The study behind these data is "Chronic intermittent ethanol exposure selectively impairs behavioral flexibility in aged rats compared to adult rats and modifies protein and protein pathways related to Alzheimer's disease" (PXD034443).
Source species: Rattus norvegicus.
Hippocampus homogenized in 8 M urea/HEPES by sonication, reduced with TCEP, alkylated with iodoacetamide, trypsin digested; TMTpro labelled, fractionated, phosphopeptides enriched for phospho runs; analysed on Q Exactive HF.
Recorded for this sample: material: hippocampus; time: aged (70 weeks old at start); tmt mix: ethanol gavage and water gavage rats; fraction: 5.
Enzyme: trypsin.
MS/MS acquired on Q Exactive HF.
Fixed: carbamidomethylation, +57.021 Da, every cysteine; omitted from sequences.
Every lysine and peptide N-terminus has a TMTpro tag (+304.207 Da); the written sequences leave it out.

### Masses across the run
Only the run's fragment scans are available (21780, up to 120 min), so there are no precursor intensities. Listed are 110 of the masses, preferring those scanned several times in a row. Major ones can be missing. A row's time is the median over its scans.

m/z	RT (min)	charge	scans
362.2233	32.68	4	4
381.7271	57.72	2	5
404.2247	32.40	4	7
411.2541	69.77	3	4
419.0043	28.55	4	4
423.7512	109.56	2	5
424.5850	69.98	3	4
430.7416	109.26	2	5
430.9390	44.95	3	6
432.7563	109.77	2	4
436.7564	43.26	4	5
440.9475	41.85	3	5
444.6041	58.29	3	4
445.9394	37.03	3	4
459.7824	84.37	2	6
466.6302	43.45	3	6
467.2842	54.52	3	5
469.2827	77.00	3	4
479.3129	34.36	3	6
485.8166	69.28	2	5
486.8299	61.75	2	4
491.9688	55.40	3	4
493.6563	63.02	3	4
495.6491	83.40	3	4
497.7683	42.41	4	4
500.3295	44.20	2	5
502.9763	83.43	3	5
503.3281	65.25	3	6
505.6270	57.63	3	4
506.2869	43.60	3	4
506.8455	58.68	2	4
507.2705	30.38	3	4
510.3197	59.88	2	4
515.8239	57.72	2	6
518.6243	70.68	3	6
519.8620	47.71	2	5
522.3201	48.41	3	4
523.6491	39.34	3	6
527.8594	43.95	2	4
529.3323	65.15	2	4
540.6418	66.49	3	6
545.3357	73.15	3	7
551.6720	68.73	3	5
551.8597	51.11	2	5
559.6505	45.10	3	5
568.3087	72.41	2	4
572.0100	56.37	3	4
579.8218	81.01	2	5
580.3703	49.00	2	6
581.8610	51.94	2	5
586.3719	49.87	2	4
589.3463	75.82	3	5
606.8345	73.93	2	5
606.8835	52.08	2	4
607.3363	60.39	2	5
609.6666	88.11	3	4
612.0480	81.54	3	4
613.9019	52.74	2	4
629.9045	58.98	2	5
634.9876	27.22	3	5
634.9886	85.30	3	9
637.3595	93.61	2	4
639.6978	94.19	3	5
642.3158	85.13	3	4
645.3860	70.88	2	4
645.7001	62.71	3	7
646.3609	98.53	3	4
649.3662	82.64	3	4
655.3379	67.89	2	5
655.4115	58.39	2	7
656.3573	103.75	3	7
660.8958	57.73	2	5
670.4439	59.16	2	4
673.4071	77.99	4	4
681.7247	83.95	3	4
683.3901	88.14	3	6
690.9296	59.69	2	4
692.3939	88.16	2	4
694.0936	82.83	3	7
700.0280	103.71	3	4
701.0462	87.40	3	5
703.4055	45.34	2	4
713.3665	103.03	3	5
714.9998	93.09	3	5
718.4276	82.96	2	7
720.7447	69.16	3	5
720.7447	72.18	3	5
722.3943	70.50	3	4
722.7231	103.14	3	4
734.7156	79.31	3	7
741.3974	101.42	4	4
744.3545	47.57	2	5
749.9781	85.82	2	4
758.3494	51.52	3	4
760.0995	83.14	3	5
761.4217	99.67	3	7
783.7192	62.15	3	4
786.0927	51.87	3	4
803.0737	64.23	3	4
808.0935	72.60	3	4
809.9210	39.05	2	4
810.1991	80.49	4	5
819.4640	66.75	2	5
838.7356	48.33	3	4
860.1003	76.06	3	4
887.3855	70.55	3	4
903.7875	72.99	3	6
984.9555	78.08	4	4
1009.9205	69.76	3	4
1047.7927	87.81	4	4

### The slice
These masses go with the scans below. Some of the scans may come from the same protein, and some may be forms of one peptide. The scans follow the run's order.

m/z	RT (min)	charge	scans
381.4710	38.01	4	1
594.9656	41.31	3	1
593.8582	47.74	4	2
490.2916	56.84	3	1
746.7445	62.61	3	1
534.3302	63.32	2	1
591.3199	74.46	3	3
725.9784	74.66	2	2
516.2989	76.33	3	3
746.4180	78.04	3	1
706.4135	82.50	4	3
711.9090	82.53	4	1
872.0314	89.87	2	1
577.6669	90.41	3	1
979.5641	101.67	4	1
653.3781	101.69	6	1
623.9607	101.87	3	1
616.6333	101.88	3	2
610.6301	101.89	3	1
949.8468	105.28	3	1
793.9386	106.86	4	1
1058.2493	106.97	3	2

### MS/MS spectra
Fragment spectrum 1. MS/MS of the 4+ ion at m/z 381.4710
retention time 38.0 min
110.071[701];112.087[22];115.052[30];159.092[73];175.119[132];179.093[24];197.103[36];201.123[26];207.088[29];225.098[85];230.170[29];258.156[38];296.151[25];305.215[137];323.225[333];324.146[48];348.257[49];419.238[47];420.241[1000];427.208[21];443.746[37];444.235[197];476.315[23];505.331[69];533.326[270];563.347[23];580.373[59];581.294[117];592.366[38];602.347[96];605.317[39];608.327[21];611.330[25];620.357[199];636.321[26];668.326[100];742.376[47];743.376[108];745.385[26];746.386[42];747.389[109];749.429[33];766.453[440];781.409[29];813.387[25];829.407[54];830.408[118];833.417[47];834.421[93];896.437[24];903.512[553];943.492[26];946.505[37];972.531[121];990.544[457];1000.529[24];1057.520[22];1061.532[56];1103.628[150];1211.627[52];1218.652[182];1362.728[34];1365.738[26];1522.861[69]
Identified fragments: no assignments
Possible peptides: no peptide assigned

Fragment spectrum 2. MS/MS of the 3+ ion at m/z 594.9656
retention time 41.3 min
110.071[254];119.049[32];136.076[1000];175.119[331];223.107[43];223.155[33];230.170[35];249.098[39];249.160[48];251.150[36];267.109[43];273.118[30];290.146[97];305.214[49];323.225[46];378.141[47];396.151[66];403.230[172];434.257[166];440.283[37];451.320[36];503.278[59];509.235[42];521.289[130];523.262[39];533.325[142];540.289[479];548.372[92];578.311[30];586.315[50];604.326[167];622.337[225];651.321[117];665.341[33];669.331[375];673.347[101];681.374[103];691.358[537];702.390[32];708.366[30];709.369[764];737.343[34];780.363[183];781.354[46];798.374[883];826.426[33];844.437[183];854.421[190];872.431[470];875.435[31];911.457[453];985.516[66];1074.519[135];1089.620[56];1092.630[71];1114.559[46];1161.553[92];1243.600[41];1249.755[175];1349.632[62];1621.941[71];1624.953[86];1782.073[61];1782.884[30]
Identified fragments: 175.12 is y(1), 290.15 is y(2), 403.23 is y(3), 540.29 is y(4), 669.33 is y(5), 798.37 is y(6), 911.46 is y(7), 1074.52 is y(8), 1161.55 is y(9), 1349.63 is y(11), 434.26 is b(1), 521.29 is b(2), 622.34 is b(3), 709.37 is b(4), 872.43 is b(5), 985.52 is b(6), 1114.56 is b(7), 1243.60 is b(8), 273.12 is y(2)-NH3, 523.26 is y(4)-NH3, 651.32 is y(5)-H2O, 780.36 is y(6)-H2O, 781.35 is y(6)-NH3, 503.28 is b(2)-H2O, 604.33 is b(3)-H2O, 691.36 is b(4)-H2O, 854.42 is b(5)-H2O, 681.37 is a(4), 844.44 is a(5), 1782.88 is precursor, 223.16 is internal-HI-CO, 249.10 is internal-EH-H2O, 251.15 is internal-HI, 267.11 is internal-EH, 378.14 is internal-EEH-H2O, 396.15 is internal-EEH, 509.24 is internal-IEEH, 110.07 is Imm-H, 136.08 is Imm-Y, 305.21 is intact tag
Possible peptides:
* ESTSYIEEHIDR (confidence 99%)

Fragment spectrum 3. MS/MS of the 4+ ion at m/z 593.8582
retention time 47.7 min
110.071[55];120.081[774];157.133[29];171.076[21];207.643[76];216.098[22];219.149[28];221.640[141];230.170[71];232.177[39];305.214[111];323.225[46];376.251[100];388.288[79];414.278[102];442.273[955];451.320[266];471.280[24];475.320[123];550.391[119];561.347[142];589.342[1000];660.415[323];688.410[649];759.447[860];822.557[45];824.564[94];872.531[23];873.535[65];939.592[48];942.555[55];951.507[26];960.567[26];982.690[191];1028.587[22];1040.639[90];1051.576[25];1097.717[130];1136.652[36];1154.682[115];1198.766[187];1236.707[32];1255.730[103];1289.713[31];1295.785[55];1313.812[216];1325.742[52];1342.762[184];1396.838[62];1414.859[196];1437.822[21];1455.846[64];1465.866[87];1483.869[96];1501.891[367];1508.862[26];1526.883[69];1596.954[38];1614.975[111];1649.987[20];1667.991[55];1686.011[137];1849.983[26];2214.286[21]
Identified fragments: 451.32 is y(1), 550.39 is y(2), 982.69 is y(3), 1097.72 is y(4), 1198.77 is y(5), 442.27 is b(1), 221.64 is b(1)(2+), 589.34 is b(2), 688.41 is b(3), 759.45 is b(4), 872.53 is b(5), 1295.79 is y(6)-NH3, 1396.84 is y(7)-NH3, 1483.87 is y(8)-NH3, 1596.95 is y(9)-NH3, 1667.99 is y(10)-NH3, 471.28 is b(6)-H2O(2+), 414.28 is a(1), 561.35 is a(2), 660.42 is a(3), 216.10 is internal-TN, 110.07 is Imm-H, 120.08 is Imm-F, 305.21 is intact tag
Possible peptides:
* HFVALSTNTDKVK (confidence 99%)

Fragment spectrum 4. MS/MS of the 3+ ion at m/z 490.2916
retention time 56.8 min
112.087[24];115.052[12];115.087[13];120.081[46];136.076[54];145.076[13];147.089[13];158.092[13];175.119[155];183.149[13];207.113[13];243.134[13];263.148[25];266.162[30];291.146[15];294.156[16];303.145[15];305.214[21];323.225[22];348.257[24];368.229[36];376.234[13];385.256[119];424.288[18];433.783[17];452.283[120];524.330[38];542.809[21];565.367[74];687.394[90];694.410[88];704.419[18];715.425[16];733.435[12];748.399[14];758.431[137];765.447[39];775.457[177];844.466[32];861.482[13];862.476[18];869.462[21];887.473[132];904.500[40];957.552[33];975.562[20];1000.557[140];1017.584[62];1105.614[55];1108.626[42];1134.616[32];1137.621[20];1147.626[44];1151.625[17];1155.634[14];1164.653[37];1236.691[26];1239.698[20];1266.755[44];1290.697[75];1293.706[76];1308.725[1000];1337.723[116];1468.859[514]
Identified fragments: 175.12 is y(1), 385.26 is y(3), 704.42 is y(5), 775.46 is y(6), 904.50 is y(7), 1017.58 is y(8), 452.28 is b(1), 565.37 is b(2), 694.41 is b(3), 765.45 is b(4), 542.81 is b(6)(2+), 158.09 is y(1)-NH3, 368.23 is y(3)-NH3, 524.33 is y(4)-NH3, 687.39 is y(5)-NH3, 758.43 is y(6)-NH3, 887.47 is y(7)-NH3, 1000.56 is y(8)-NH3, 424.29 is a(1), 1468.86 is precursor, 112.09 is Imm-R-NH3, 120.08 is Imm-F, 136.08 is Imm-Y, 305.21 is intact tag
Possible peptides:
* FLEAYRPIR (confidence 99%)

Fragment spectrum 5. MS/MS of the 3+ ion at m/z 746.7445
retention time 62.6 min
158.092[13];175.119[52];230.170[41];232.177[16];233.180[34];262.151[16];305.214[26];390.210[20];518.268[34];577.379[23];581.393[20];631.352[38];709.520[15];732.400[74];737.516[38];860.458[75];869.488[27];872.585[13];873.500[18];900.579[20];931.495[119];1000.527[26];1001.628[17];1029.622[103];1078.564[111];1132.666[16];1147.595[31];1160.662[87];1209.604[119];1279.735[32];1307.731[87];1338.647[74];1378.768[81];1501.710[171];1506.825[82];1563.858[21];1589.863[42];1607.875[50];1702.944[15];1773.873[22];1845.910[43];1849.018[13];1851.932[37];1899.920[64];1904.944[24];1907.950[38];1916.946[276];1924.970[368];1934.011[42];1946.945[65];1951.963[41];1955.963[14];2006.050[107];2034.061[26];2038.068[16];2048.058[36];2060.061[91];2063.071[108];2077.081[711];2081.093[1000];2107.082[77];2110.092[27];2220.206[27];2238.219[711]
Identified fragments: 175.12 is y(1), 262.15 is y(2), 390.21 is y(3), 518.27 is y(4), 631.35 is y(5), 732.40 is y(6), 860.46 is y(7), 931.50 is y(8), 1078.56 is y(9), 1209.60 is y(10), 1338.65 is y(11), 1501.71 is y(12), 737.52 is b(1), 900.58 is b(2), 1029.62 is b(3), 1160.66 is b(4), 1307.73 is b(5), 1378.77 is b(6), 1506.83 is b(7), 1607.88 is b(8), 1849.02 is b(10), 158.09 is y(1)-NH3, 1589.86 is b(8)-H2O, 1702.94 is b(9)-H2O, 709.52 is a(1), 872.59 is a(2), 1001.63 is a(3), 1132.67 is a(4), 1279.74 is a(5), 2238.22 is precursor, 305.21 is intact tag
Possible peptides:
* KYEMFAQTLQQSR (confidence 99%)

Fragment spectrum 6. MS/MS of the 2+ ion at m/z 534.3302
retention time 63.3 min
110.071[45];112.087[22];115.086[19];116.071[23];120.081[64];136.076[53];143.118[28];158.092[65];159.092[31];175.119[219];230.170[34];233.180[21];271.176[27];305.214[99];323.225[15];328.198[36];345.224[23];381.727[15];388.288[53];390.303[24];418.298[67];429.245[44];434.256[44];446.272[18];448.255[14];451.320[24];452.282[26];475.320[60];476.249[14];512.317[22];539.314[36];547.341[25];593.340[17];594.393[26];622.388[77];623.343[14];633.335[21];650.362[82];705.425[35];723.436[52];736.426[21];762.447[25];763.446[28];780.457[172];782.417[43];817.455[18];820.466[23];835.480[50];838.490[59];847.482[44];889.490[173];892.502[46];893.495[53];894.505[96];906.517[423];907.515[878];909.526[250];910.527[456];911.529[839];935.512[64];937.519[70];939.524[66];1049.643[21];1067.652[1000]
Identified fragments: 175.12 is y(1), 345.22 is y(3), 446.27 is y(4), 593.34 is y(5), 650.36 is y(6), 418.30 is b(1), 475.32 is b(2), 622.39 is b(3), 723.44 is b(4), 780.46 is b(5), 158.09 is y(1)-NH3, 271.18 is y(2)-NH3, 328.20 is y(3)-NH3, 429.25 is y(4)-NH3, 633.34 is y(6)-NH3, 705.43 is b(4)-H2O, 762.45 is b(5)-H2O, 390.30 is a(1), 594.39 is a(3), 1067.65 is precursor, 112.09 is Imm-R-NH3, 120.08 is Imm-F, 305.21 is intact tag
Possible peptides:
* LGFTGLR (confidence 99%)

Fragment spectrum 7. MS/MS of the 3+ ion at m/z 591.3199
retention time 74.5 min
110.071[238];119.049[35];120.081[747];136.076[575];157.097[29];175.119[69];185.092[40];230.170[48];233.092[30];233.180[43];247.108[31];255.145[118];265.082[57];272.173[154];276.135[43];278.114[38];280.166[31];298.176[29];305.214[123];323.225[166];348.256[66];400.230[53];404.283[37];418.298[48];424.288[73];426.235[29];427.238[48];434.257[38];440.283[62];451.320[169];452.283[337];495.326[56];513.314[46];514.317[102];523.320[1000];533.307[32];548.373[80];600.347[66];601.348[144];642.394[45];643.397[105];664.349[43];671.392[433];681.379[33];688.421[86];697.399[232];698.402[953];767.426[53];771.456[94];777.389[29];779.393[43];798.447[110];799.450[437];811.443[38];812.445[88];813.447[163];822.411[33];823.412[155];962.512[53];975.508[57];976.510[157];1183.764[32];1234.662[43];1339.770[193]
Identified fragments: 175.12 is y(1), 272.17 is y(2), 400.23 is y(3), 513.31 is y(4), 600.35 is y(5), 697.40 is y(6), 811.44 is y(7), 452.28 is b(1), 523.32 is b(2), 798.45 is b(4), 255.15 is y(2)-NH3, 424.29 is a(1), 495.33 is a(2), 642.39 is a(3), 157.10 is internal-PS-CO, 185.09 is internal-PS, 276.14 is internal-FQ, 278.11 is internal-YN, 280.17 is internal-PSL-H2O, 298.18 is internal-PSL, 426.24 is internal-PSLQ, 120.08 is Imm-F, 136.08 is Imm-Y, 305.21 is intact tag
Possible peptides:
* FAFQYNPSLQPR (confidence 99%)

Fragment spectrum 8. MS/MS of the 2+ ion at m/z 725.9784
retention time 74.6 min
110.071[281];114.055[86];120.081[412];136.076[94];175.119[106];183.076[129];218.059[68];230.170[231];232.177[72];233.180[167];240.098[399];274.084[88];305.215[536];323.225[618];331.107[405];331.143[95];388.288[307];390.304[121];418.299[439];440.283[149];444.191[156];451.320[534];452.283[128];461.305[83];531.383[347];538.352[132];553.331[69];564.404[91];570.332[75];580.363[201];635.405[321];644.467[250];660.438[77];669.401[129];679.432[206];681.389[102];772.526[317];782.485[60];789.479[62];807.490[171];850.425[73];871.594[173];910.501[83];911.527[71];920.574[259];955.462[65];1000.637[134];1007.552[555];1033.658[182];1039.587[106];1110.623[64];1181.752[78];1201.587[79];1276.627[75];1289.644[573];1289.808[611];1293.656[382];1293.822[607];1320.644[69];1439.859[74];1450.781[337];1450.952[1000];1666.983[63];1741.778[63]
Identified fragments: 451.32 is y(1), 580.36 is y(2), 679.43 is y(3), 807.49 is y(4), 920.57 is y(5), 1033.66 is y(6), 418.30 is b(1), 531.38 is b(2), 644.47 is b(3), 772.53 is b(4), 871.59 is b(5), 1000.64 is b(6), 789.48 is y(4)-H2O, 390.30 is a(1), 1450.95 is precursor, 305.22 is intact tag
Possible peptides:
* LILQVEK (confidence 99%)

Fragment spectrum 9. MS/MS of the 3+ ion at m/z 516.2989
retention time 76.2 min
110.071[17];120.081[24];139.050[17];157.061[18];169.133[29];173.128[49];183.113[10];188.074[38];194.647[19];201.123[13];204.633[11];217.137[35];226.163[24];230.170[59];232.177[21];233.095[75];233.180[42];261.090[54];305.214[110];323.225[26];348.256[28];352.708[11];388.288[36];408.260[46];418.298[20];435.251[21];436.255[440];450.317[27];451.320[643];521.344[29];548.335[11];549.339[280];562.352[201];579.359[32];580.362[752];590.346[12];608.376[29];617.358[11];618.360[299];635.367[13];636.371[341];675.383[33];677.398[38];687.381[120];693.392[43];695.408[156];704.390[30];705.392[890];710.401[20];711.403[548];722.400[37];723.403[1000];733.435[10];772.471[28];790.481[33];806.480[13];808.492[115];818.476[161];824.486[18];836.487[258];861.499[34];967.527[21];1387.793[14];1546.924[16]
Identified fragments: 451.32 is y(1), 226.16 is y(1)(2+), 580.36 is y(2), 711.40 is y(3), 824.49 is y(4), 436.26 is b(1), 549.34 is b(2), 636.37 is b(3), 723.40 is b(4), 836.49 is b(5), 967.53 is b(6), 562.35 is y(2)-H2O, 693.39 is y(3)-H2O, 806.48 is y(4)-H2O, 618.36 is b(3)-H2O, 705.39 is b(4)-H2O, 818.48 is b(5)-H2O, 408.26 is a(1), 521.34 is a(2), 608.38 is a(3), 695.41 is a(4), 808.49 is a(5), 173.13 is internal-LS-CO, 183.11 is internal-LS-H2O, 201.12 is internal-LS, 233.10 is internal-ME-CO, 261.09 is internal-ME, 305.21 is intact tag
Possible peptides:
* MLSSIMEK (confidence 99%)

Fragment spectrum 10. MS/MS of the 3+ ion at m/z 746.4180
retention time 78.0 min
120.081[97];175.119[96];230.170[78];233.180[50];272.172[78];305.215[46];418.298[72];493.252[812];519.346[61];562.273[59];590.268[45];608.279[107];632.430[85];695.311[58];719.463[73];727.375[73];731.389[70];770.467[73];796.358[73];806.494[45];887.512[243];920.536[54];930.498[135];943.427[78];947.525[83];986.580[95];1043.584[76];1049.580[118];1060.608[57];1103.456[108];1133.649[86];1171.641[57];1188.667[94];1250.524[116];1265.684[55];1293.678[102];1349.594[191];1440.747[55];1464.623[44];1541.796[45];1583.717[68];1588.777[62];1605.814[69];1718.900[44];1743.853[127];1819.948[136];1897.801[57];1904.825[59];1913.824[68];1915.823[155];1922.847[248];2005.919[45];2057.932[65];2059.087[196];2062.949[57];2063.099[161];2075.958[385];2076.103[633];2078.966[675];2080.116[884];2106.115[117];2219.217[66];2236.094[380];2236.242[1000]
Identified fragments: 175.12 is y(1), 272.17 is y(2), 947.53 is y(7), 1060.61 is y(8), 1188.67 is y(9), 1605.81 is y(13), 1718.90 is y(14), 1819.95 is y(15), 418.30 is b(1), 519.35 is b(2), 632.43 is b(3), 719.46 is b(4), 806.49 is b(5), 920.54 is b(6), 1049.58 is b(7), 770.47 is y(6)-NH3, 930.50 is y(7)-NH3, 1043.58 is y(8)-NH3, 1171.64 is y(9)-NH3, 1588.78 is y(13)-NH3, 120.08 is Imm-F, 305.22 is intact tag
Possible peptides:
* LTLSSNEQLCFLVRPR (confidence 99%)

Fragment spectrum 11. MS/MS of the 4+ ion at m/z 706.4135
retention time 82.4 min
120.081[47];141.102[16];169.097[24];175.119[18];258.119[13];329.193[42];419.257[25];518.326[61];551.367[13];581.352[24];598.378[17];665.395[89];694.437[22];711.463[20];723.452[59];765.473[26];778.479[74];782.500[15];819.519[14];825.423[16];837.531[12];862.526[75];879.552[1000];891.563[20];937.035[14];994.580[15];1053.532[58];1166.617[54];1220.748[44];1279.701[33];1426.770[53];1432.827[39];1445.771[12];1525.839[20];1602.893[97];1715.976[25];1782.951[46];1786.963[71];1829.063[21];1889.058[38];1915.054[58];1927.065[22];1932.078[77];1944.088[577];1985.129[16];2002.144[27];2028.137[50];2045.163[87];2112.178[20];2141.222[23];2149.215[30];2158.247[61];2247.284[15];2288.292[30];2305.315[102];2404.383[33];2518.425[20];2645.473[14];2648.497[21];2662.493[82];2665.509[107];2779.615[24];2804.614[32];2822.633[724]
Identified fragments: 175.12 is y(1), 329.19 is y(3), 598.38 is y(5), 711.46 is y(6), 782.50 is y(7), 879.55 is y(8), 994.58 is y(9), 1220.75 is y(11), 1432.83 is y(13), 1932.08 is y(18), 2045.16 is y(19), 2158.25 is y(20), 2305.32 is y(21), 2404.38 is y(22), 419.26 is b(1), 518.33 is b(2), 665.40 is b(3), 778.48 is b(4), 891.56 is b(5), 1602.89 is b(12), 1715.98 is b(13), 1829.06 is b(14), 1944.09 is b(15), 2112.18 is b(17), 581.35 is y(5)-NH3, 694.44 is y(6)-NH3, 765.47 is y(7)-NH3, 862.53 is y(8)-NH3, 1915.05 is y(18)-NH3, 2028.14 is y(19)-NH3, 2141.22 is y(20)-NH3, 2288.29 is y(21)-NH3, 1927.07 is b(15)-NH3, 2822.63 is precursor, 141.10 is internal-PA-CO, 169.10 is internal-PA, 551.37 is internal-PAILR, 120.08 is Imm-F
Possible peptides:
* NVFIIGATNRPDIIDPAILRPGR (confidence 99%)

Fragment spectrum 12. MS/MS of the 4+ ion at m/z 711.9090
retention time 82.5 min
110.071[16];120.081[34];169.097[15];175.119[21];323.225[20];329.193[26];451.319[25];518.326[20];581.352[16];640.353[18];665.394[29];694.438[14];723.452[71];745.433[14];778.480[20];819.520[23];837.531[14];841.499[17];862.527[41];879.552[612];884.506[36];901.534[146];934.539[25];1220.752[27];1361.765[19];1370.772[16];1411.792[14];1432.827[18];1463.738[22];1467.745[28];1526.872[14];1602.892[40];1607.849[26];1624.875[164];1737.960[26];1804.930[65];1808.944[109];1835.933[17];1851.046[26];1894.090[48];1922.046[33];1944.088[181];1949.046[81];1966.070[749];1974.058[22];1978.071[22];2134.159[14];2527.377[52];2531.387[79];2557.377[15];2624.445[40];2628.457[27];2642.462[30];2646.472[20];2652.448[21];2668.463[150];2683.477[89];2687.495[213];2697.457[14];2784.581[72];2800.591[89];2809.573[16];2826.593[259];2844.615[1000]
Identified fragments: 175.12 is y(1), 329.19 is y(3), 879.55 is y(8), 1220.75 is y(11), 518.33 is b(2), 665.39 is b(3), 778.48 is b(4), 1624.88 is b(12), 1737.96 is b(13), 1851.05 is b(14), 1966.07 is b(15), 2134.16 is b(17), 581.35 is y(5)-NH3, 694.44 is y(6)-NH3, 862.53 is y(8)-NH3, 1607.85 is b(12)-NH3, 1949.05 is b(15)-NH3, 2844.62 is precursor, 120.08 is Imm-F
Possible peptides:
* NVFIIGATNRPDIIDPAILRPGR + a sodium ion in place of a proton (+21.982 Da) (site open) (confidence 40%)

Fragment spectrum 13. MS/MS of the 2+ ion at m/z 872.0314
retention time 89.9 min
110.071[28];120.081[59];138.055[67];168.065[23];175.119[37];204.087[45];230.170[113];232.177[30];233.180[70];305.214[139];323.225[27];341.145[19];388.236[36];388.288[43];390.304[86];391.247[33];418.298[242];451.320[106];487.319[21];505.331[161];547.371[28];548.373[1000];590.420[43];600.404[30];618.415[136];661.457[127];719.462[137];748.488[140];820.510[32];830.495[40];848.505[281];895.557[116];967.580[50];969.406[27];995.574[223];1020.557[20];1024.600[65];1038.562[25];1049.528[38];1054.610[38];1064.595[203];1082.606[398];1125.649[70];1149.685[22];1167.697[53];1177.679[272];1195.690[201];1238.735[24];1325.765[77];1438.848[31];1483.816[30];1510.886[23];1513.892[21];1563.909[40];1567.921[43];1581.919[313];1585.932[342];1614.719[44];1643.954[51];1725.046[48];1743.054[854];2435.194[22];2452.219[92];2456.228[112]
Identified fragments: 451.32 is y(1), 548.37 is y(2), 661.46 is y(3), 748.49 is y(4), 895.56 is y(5), 1024.60 is y(6), 1125.65 is y(7), 1238.74 is y(8), 1325.77 is y(9), 418.30 is b(1), 505.33 is b(2), 618.42 is b(3), 719.46 is b(4), 848.51 is b(5), 995.57 is b(6), 1082.61 is b(7), 1195.69 is b(8), 487.32 is b(2)-H2O, 600.40 is b(3)-H2O, 830.50 is b(5)-H2O, 1064.60 is b(7)-H2O, 1177.68 is b(8)-H2O, 390.30 is a(1), 590.42 is a(3), 820.51 is a(5), 967.58 is a(6), 1054.61 is a(7), 1167.70 is a(8), 1743.05 is precursor, 120.08 is Imm-F, 305.21 is intact tag
Possible peptides:
* LSLTEFSLPK (confidence 99%)

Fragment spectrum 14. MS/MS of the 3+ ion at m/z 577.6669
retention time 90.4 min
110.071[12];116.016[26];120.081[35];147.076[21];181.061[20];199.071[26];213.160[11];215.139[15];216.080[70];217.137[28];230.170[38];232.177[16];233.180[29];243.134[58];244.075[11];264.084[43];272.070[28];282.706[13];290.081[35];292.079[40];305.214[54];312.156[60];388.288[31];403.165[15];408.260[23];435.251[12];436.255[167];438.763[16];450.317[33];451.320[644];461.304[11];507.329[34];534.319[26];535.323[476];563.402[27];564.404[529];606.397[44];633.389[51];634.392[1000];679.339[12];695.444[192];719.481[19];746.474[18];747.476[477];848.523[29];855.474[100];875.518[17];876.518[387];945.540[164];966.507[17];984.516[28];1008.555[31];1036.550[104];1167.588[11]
Identified fragments: 451.32 is y(1), 564.40 is y(2), 282.71 is y(2)(2+), 695.44 is y(3), 855.47 is y(4), 984.52 is y(5), 436.26 is b(1), 535.32 is b(2), 634.39 is b(3), 747.48 is b(4), 876.52 is b(5), 1036.55 is b(6), 1167.59 is b(7), 966.51 is y(5)-H2O, 408.26 is a(1), 507.33 is a(2), 606.40 is a(3), 719.48 is a(4), 848.52 is a(5), 1008.56 is a(6), 213.16 is internal-VL, 215.14 is internal-LE-CO, 243.13 is internal-LE, 264.08 is internal-CM-CO, 272.07 is internal-EC-H2O, 290.08 is internal-EC, 292.08 is internal-CM, 403.17 is internal-LEC, 305.21 is intact tag
Possible peptides:
* MVVLECMLK (confidence 99%)

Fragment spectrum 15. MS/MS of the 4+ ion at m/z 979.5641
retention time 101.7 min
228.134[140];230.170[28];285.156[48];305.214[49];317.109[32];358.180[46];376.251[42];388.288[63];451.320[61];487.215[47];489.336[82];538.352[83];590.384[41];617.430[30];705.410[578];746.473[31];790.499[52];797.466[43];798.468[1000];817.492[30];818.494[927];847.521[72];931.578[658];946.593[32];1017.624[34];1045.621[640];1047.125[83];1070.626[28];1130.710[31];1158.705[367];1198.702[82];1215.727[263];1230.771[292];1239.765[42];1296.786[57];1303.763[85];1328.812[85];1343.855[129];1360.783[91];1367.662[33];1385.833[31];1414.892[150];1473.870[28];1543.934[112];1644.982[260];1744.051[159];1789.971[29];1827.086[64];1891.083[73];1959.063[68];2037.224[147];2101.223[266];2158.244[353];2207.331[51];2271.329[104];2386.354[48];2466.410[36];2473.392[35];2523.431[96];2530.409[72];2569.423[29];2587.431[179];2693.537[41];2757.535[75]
Identified fragments: 451.32 is y(1), 538.35 is y(2), 798.47 is y(4), 1230.77 is y(5), 1343.86 is y(6), 1414.89 is y(7), 1543.93 is y(8), 1644.98 is y(9), 1744.05 is y(10), 1891.08 is y(11), 2101.22 is y(13), 2158.24 is y(14), 2271.33 is y(15), 2386.35 is y(16), 2473.39 is y(17), 2530.41 is y(18), 2587.43 is y(19), 2757.54 is y(21), 376.25 is b(1), 489.34 is b(2), 590.38 is b(3), 705.41 is b(4), 818.49 is b(5), 931.58 is b(6), 1045.62 is b(7), 1158.71 is b(8), 1215.73 is b(9), 1328.81 is b(10), 1385.83 is b(11), 1827.09 is y(11)-CH4SO, 2037.22 is y(13)-CH4SO, 1070.63 is y(14)-H2O(2+), 2207.33 is y(15)-CH4SO, 2466.41 is y(18)-CH4SO, 2523.43 is y(19)-CH4SO, 2569.42 is y(19)-H2O, 2693.54 is y(21)-CH4SO, 1198.70 is b(9)-NH3, 790.50 is a(5), 1017.62 is a(7), 1130.71 is a(8), 228.13 is internal-IN, 285.16 is internal-NIG, 317.11 is internal-GGSD, 358.18 is internal-PLM(+15.99), 617.43 is internal-ALK, 746.47 is internal-EALK, 305.21 is intact tag
Possible peptides:
* AITDIINIGIGGSDLGPLM(+15.99)VTEALKPYSK (confidence 99%)

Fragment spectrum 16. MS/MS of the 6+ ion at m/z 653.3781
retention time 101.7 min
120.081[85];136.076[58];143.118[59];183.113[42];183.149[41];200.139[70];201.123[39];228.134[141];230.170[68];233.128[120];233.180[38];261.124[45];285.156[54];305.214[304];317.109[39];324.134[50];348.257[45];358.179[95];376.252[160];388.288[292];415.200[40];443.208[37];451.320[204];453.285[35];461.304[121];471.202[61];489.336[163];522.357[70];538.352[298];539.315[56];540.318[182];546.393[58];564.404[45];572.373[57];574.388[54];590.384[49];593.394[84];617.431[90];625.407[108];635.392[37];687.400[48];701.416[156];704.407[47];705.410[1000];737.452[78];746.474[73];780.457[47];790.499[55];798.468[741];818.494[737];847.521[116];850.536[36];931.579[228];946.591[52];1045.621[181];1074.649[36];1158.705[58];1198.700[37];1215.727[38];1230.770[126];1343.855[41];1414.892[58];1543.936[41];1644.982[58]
The same neutral mass as scan 15, at another charge and at about the same time. Shared peaks include that scan's y(1), y(2), y(4), y(5), y(6), y(7), y(8) and y(9).
Identified fragments: 451.32 is y(1), 538.35 is y(2), 701.42 is y(3), 798.47 is y(4), 1230.77 is y(5), 1343.86 is y(6), 1414.89 is y(7), 1543.94 is y(8), 1644.98 is y(9), 376.25 is b(1), 489.34 is b(2), 590.38 is b(3), 705.41 is b(4), 818.49 is b(5), 931.58 is b(6), 1045.62 is b(7), 1158.71 is b(8), 1215.73 is b(9), 780.46 is y(4)-H2O, 572.37 is b(3)-H2O, 687.40 is b(4)-H2O, 1198.70 is b(9)-NH3, 348.26 is a(1), 790.50 is a(5), 183.11 is internal-VT-H2O, 200.14 is internal-IN-CO, 201.12 is internal-VT, 228.13 is internal-IN, 233.13 is internal-PY-CO, 261.12 is internal-PY, 285.16 is internal-NIG, 317.11 is internal-GGSD, 358.18 is internal-PLM(+15.99), 415.20 is internal-GPLM(+15.99), 546.39 is internal-LK, 617.43 is internal-ALK, 746.47 is internal-EALK, 136.08 is Imm-Y, 305.21 is intact tag
Possible peptides:
* AITDIINIGIGGSDLGPLM(+15.99)VTEALKPYSK (confidence 99%)

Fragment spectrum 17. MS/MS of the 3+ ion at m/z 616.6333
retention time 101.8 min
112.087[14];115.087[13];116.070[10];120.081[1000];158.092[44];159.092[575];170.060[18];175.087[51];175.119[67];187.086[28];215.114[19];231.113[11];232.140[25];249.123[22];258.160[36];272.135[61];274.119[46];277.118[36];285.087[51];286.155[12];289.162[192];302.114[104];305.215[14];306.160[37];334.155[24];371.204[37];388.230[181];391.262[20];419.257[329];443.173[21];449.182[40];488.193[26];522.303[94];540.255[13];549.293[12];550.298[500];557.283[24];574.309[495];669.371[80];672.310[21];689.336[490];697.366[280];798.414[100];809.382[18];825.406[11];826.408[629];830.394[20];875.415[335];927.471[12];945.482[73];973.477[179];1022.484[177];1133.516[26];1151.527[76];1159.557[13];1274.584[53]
Identified fragments: 175.12 is y(1), 232.14 is y(2), 289.16 is y(3), 388.23 is y(4), 574.31 is y(5), 689.34 is y(6), 875.42 is y(7), 1022.48 is y(8), 1151.53 is y(9), 419.26 is b(1), 550.30 is b(2), 697.37 is b(3), 826.41 is b(4), 973.48 is b(5), 1159.56 is b(6), 1274.58 is b(7), 158.09 is y(1)-NH3, 215.11 is y(2)-NH3, 272.14 is y(3)-NH3, 371.20 is y(4)-NH3, 557.28 is y(5)-NH3, 672.31 is y(6)-NH3, 1133.52 is y(9)-H2O, 809.38 is b(4)-NH3, 391.26 is a(1), 522.30 is a(2), 669.37 is a(3), 798.41 is a(4), 945.48 is a(5), 249.12 is internal-FE-CO, 258.16 is internal-WV-CO, 274.12 is internal-WD-CO, 277.12 is internal-FE, 286.16 is internal-WV, 302.11 is internal-WD, 306.16 is internal-FW-CO, 334.16 is internal-FW, 449.18 is internal-FWD, 488.19 is internal-WDW, 112.09 is Imm-R-NH3, 120.08 is Imm-F, 159.09 is Imm-W, 305.22 is intact tag
Possible peptides:
* NMFEFWDWVGGR (confidence 99%)

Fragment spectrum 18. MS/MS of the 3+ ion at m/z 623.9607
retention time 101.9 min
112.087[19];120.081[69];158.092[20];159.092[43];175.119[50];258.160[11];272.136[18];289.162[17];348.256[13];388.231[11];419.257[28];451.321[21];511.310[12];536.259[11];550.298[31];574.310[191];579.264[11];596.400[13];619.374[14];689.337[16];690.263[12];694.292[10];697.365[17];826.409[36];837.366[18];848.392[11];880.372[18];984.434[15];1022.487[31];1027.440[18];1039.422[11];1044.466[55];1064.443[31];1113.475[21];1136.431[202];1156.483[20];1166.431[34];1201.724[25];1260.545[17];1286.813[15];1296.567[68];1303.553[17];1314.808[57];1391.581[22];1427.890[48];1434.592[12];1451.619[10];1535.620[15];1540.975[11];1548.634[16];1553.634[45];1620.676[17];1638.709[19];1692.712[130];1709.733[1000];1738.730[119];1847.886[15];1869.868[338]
Relative to scan 17, this peptide measures about 21.98 Da heavier. The peaks in common include that scan's b(2), b(3), y(1), y(3), y(4), y(5), y(6) and y(8). Shifted by that mass: that scan's b(4) to 848.39, b(7) to 1296.57.
Identified fragments: 175.12 is y(1), 289.16 is y(3), 388.23 is y(4), 574.31 is y(5), 689.34 is y(6), 1022.49 is y(8), 1451.62 is y(11), 419.26 is b(1), 550.30 is b(2), 697.37 is b(3), 848.39 is b(4), 1296.57 is b(7), 158.09 is y(1)-NH3, 272.14 is y(3)-NH3, 1156.48 is y(9)-NH3, 1303.55 is y(10)-NH3, 1434.59 is y(11)-NH3, 1869.87 is precursor, 112.09 is Imm-R-NH3, 120.08 is Imm-F, 159.09 is Imm-W
Possible peptides:
* NMFEFWDWVGGR and a sodium ion in place of a proton (+21.982 Da), position not fixed by the fragments (confidence 90%)

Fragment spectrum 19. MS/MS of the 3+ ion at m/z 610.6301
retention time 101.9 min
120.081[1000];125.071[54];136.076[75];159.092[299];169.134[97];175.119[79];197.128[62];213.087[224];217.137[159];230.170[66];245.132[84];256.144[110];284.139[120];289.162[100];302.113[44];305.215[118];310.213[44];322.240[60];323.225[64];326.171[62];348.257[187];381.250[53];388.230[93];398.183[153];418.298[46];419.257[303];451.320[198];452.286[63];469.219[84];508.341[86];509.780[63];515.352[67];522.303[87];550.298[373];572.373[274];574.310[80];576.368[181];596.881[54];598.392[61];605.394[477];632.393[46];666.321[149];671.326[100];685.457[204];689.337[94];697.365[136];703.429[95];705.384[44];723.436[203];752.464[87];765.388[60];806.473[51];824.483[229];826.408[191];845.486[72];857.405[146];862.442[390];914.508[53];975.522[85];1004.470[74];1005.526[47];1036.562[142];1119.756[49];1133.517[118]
Compared with scan 17, this peptide measures about 18.01 Da lighter. Shared peaks include scan 17's b(1), b(2), b(3), b(4), y(1), y(3), y(4) and y(5). Moved by the same mass: scan 17's y(6) to 671.33, y(7) to 857.41, y(8) to 1004.47, y(9) to 1133.52.
Identified fragments: 175.12 is y(1), 289.16 is y(3), 388.23 is y(4), 574.31 is y(5), 671.33 is y(6), 857.41 is y(7), 1004.47 is y(8), 1133.52 is y(9), 419.26 is b(1), 550.30 is b(2), 697.37 is b(3), 826.41 is b(4), 522.30 is a(2), 120.08 is Imm-F, 159.09 is Imm-W, 305.22 is intact tag
Possible peptides:
* NMFEFWD(-18.01)WVGGR (confidence 85%)

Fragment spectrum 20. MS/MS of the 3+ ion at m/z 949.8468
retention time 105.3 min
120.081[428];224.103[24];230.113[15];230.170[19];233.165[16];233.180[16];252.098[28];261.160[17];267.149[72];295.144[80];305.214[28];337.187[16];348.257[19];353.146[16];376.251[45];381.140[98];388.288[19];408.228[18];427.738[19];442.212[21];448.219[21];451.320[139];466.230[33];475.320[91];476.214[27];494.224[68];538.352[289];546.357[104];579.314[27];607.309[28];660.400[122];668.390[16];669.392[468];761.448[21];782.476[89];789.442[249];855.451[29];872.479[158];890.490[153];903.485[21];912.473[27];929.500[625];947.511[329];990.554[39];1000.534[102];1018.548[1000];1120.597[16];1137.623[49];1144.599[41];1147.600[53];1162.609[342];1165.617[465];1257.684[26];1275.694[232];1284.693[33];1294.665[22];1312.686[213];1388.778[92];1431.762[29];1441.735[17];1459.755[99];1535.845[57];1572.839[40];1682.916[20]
Identified fragments: 451.32 is y(1), 538.35 is y(2), 669.39 is y(3), 782.48 is y(4), 1162.61 is y(8), 1275.69 is y(9), 1388.78 is y(10), 1535.85 is y(11), 1682.92 is y(12), 376.25 is b(1), 475.32 is b(2), 546.36 is b(3), 660.40 is b(4), 789.44 is b(5), 890.49 is b(6), 947.51 is b(7), 1018.55 is b(8), 1165.62 is b(9), 1312.69 is b(10), 1459.76 is b(11), 1572.84 is b(12), 990.55 is y(6)-H2O, 1144.60 is y(8)-H2O, 1257.68 is y(9)-H2O, 872.48 is b(6)-H2O, 929.50 is b(7)-H2O, 1000.53 is b(8)-H2O, 1147.60 is b(9)-H2O, 1294.67 is b(10)-H2O, 1441.74 is b(11)-H2O, 348.26 is a(1), 761.45 is a(5), 1137.62 is a(9), 1284.69 is a(10), 1431.76 is a(11), 230.11 is internal-TGA, 233.17 is internal-FL-CO, 252.10 is internal-N(-17.03)GP, 261.16 is internal-FL, 267.15 is internal-FF-CO, 295.14 is internal-FF, 381.14 is internal-N(-17.03)GPE, 408.23 is internal-FFL, 442.21 is internal-FFF, 120.08 is Imm-F, 305.21 is intact tag
Possible peptides:
* AVANETGAFFFLIN(-17.03)GPEIMSK (confidence 70%)

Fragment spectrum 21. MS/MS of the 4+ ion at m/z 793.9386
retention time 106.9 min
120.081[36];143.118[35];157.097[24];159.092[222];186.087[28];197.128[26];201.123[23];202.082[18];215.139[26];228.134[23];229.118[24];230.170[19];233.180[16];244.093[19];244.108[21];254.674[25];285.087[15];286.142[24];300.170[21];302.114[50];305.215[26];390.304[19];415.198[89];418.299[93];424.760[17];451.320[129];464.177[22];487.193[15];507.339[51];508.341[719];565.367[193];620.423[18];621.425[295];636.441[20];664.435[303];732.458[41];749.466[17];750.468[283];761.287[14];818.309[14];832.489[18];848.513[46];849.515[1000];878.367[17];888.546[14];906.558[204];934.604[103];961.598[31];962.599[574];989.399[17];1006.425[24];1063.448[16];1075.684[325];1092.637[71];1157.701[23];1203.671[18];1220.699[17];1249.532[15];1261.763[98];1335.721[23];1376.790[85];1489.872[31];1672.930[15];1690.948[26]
Identified fragments: 451.32 is y(1), 508.34 is y(2), 254.67 is y(2)(2+), 621.43 is y(3), 750.47 is y(4), 906.56 is y(6), 1092.64 is y(7), 1220.70 is y(8), 1335.72 is y(9), 418.30 is b(1), 565.37 is b(2), 664.44 is b(3), 849.52 is b(5), 962.60 is b(6), 1075.68 is b(7), 1261.76 is b(8), 1376.79 is b(9), 1489.87 is b(10), 1690.95 is b(12), 732.46 is y(4)-H2O, 888.55 is y(6)-H2O, 1203.67 is y(8)-NH3, 832.49 is b(5)-NH3, 1672.93 is b(12)-H2O, 390.30 is a(1), 636.44 is a(3), 934.60 is a(6), 157.10 is internal-GV, 186.09 is internal-QG, 201.12 is internal-DI-CO, 202.08 is internal-NS, 228.13 is internal-VQ, 229.12 is internal-DI, 244.09 is internal-DQ, 244.11 is internal-WG, 286.14 is internal-GVE, 300.17 is internal-IW, 302.11 is internal-WD, 415.20 is internal-IWD, 464.18 is internal-NSFD, 487.19 is internal-DQWG, 120.08 is Imm-F, 159.09 is Imm-W, 305.22 is intact tag
Possible peptides:
* IFVQGIIWDINSFDQWGVELGK (confidence 99%)

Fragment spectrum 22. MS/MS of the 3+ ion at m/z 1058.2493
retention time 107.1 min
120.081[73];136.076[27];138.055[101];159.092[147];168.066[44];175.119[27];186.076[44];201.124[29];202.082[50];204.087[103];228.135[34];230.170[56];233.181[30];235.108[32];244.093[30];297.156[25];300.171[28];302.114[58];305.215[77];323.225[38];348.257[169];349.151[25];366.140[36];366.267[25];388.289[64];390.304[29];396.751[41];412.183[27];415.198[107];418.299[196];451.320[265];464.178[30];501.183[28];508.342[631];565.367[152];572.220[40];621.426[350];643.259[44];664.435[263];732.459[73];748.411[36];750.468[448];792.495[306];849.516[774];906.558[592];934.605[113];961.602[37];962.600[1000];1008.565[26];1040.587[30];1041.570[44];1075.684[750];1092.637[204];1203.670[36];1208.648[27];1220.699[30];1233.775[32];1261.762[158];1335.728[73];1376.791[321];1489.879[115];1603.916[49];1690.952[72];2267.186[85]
The same neutral mass as scan 21, in a different charge state and at about the same time. Shared peaks include scan 21's y(1), y(2), y(3), y(4), y(6), y(7), y(8) and y(9).
Identified fragments: 451.32 is y(1), 508.34 is y(2), 621.43 is y(3), 750.47 is y(4), 906.56 is y(6), 1092.64 is y(7), 1220.70 is y(8), 1335.73 is y(9), 418.30 is b(1), 565.37 is b(2), 664.44 is b(3), 792.50 is b(4), 849.52 is b(5), 962.60 is b(6), 1075.68 is b(7), 1261.76 is b(8), 1376.79 is b(9), 1489.88 is b(10), 1603.92 is b(11), 1690.95 is b(12), 2267.19 is b(16), 732.46 is y(4)-H2O, 1203.67 is y(8)-NH3, 390.30 is a(1), 934.61 is a(6), 1233.78 is a(8), 202.08 is internal-NS, 228.14 is internal-VQ, 235.11 is internal-SF, 244.09 is internal-DQ, 300.17 is internal-IW, 302.11 is internal-WD, 349.15 is internal-NSF, 415.20 is internal-IWD, 464.18 is internal-NSFD, 120.08 is Imm-F, 159.09 is Imm-W, 305.22 is intact tag
Possible peptides:
* IFVQGIIWDINSFDQWGVELGK (confidence 99%)

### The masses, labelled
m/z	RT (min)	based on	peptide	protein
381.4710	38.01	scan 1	unknown	-
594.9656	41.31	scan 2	ESTSYIEEHIDR	Vps33b
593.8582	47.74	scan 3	HFVALSTNTDKVK	Gpi
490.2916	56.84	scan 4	FLEAYRPIR	Vcp
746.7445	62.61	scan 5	KYEMFAQTLQQSR	Vcp
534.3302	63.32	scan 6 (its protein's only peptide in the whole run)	LGFTGLR	Pdxp (rests on one peptide)
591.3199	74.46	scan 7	FAFQYNPSLQPR	Nf1
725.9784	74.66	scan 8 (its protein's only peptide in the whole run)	LILQVEK	Ptprk (rests on one peptide)
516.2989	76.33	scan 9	MLSSIMEK	Ak1
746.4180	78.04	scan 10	LTLSSNEQLCFLVRPR	Vps33b
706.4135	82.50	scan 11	NVFIIGATNRPDIIDPAILRPGR	Vcp
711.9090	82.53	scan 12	NVFIIGATNRPDIIDPAILRPGR and a sodium ion in place of a proton (+21.982 Da), position not fixed by the fragments (only a guess)	Vcp, if the peptide is right
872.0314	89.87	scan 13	LSLTEFSLPK	Nf1
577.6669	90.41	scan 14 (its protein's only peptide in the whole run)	MVVLECMLK	Spred1 (rests on one peptide)
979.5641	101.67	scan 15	AITDIINIGIGGSDLGPLM(+15.99)VTEALKPYSK	Gpi
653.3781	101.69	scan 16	AITDIINIGIGGSDLGPLM(+15.99)VTEALKPYSK	Gpi
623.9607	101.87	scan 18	NMFEFWDWVGGR + a sodium ion in place of a proton (+21.982 Da) (site open)	Gpi
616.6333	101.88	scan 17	NMFEFWDWVGGR	Gpi
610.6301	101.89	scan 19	NMFEFWD(-18.01)WVGGR	Gpi
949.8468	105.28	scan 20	AVANETGAFFFLIN(-17.03)GPEIMSK (uncertain)	Vcp, if the peptide is right
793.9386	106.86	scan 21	IFVQGIIWDINSFDQWGVELGK	Gpi
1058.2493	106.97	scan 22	IFVQGIIWDINSFDQWGVELGK	Gpi

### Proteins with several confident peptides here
- Scans 2 and 10: 2 peptides of Vacuolar protein sorting-associated protein 33B (Vps33b, Q63616). These scans cover residues 73-88 and 378-389 of its 617 residues.
- Scans 3, 15, 16, 17, 18, 19, 21 and 22: 4 peptides of Glucose-6-phosphate isomerase (Gpi, Q6P6V0). These scans cover residues 148-176, 242-254, 262-273 and 498-519 of its 558 residues.
- Scans 4, 5 and 11: 3 peptides of Transitional endoplasmic reticulum ATPase (Vcp, P46462). These scans cover residues 139-147, 616-638 and 754-766 of its 806 residues. Scans 12 and 20 may belong here too.
- Scans 7 and 13: 2 peptides of Neurofibromin (Nf1, P97526). These scans cover residues 2132-2141 and 2217-2228 of its 2820 residues.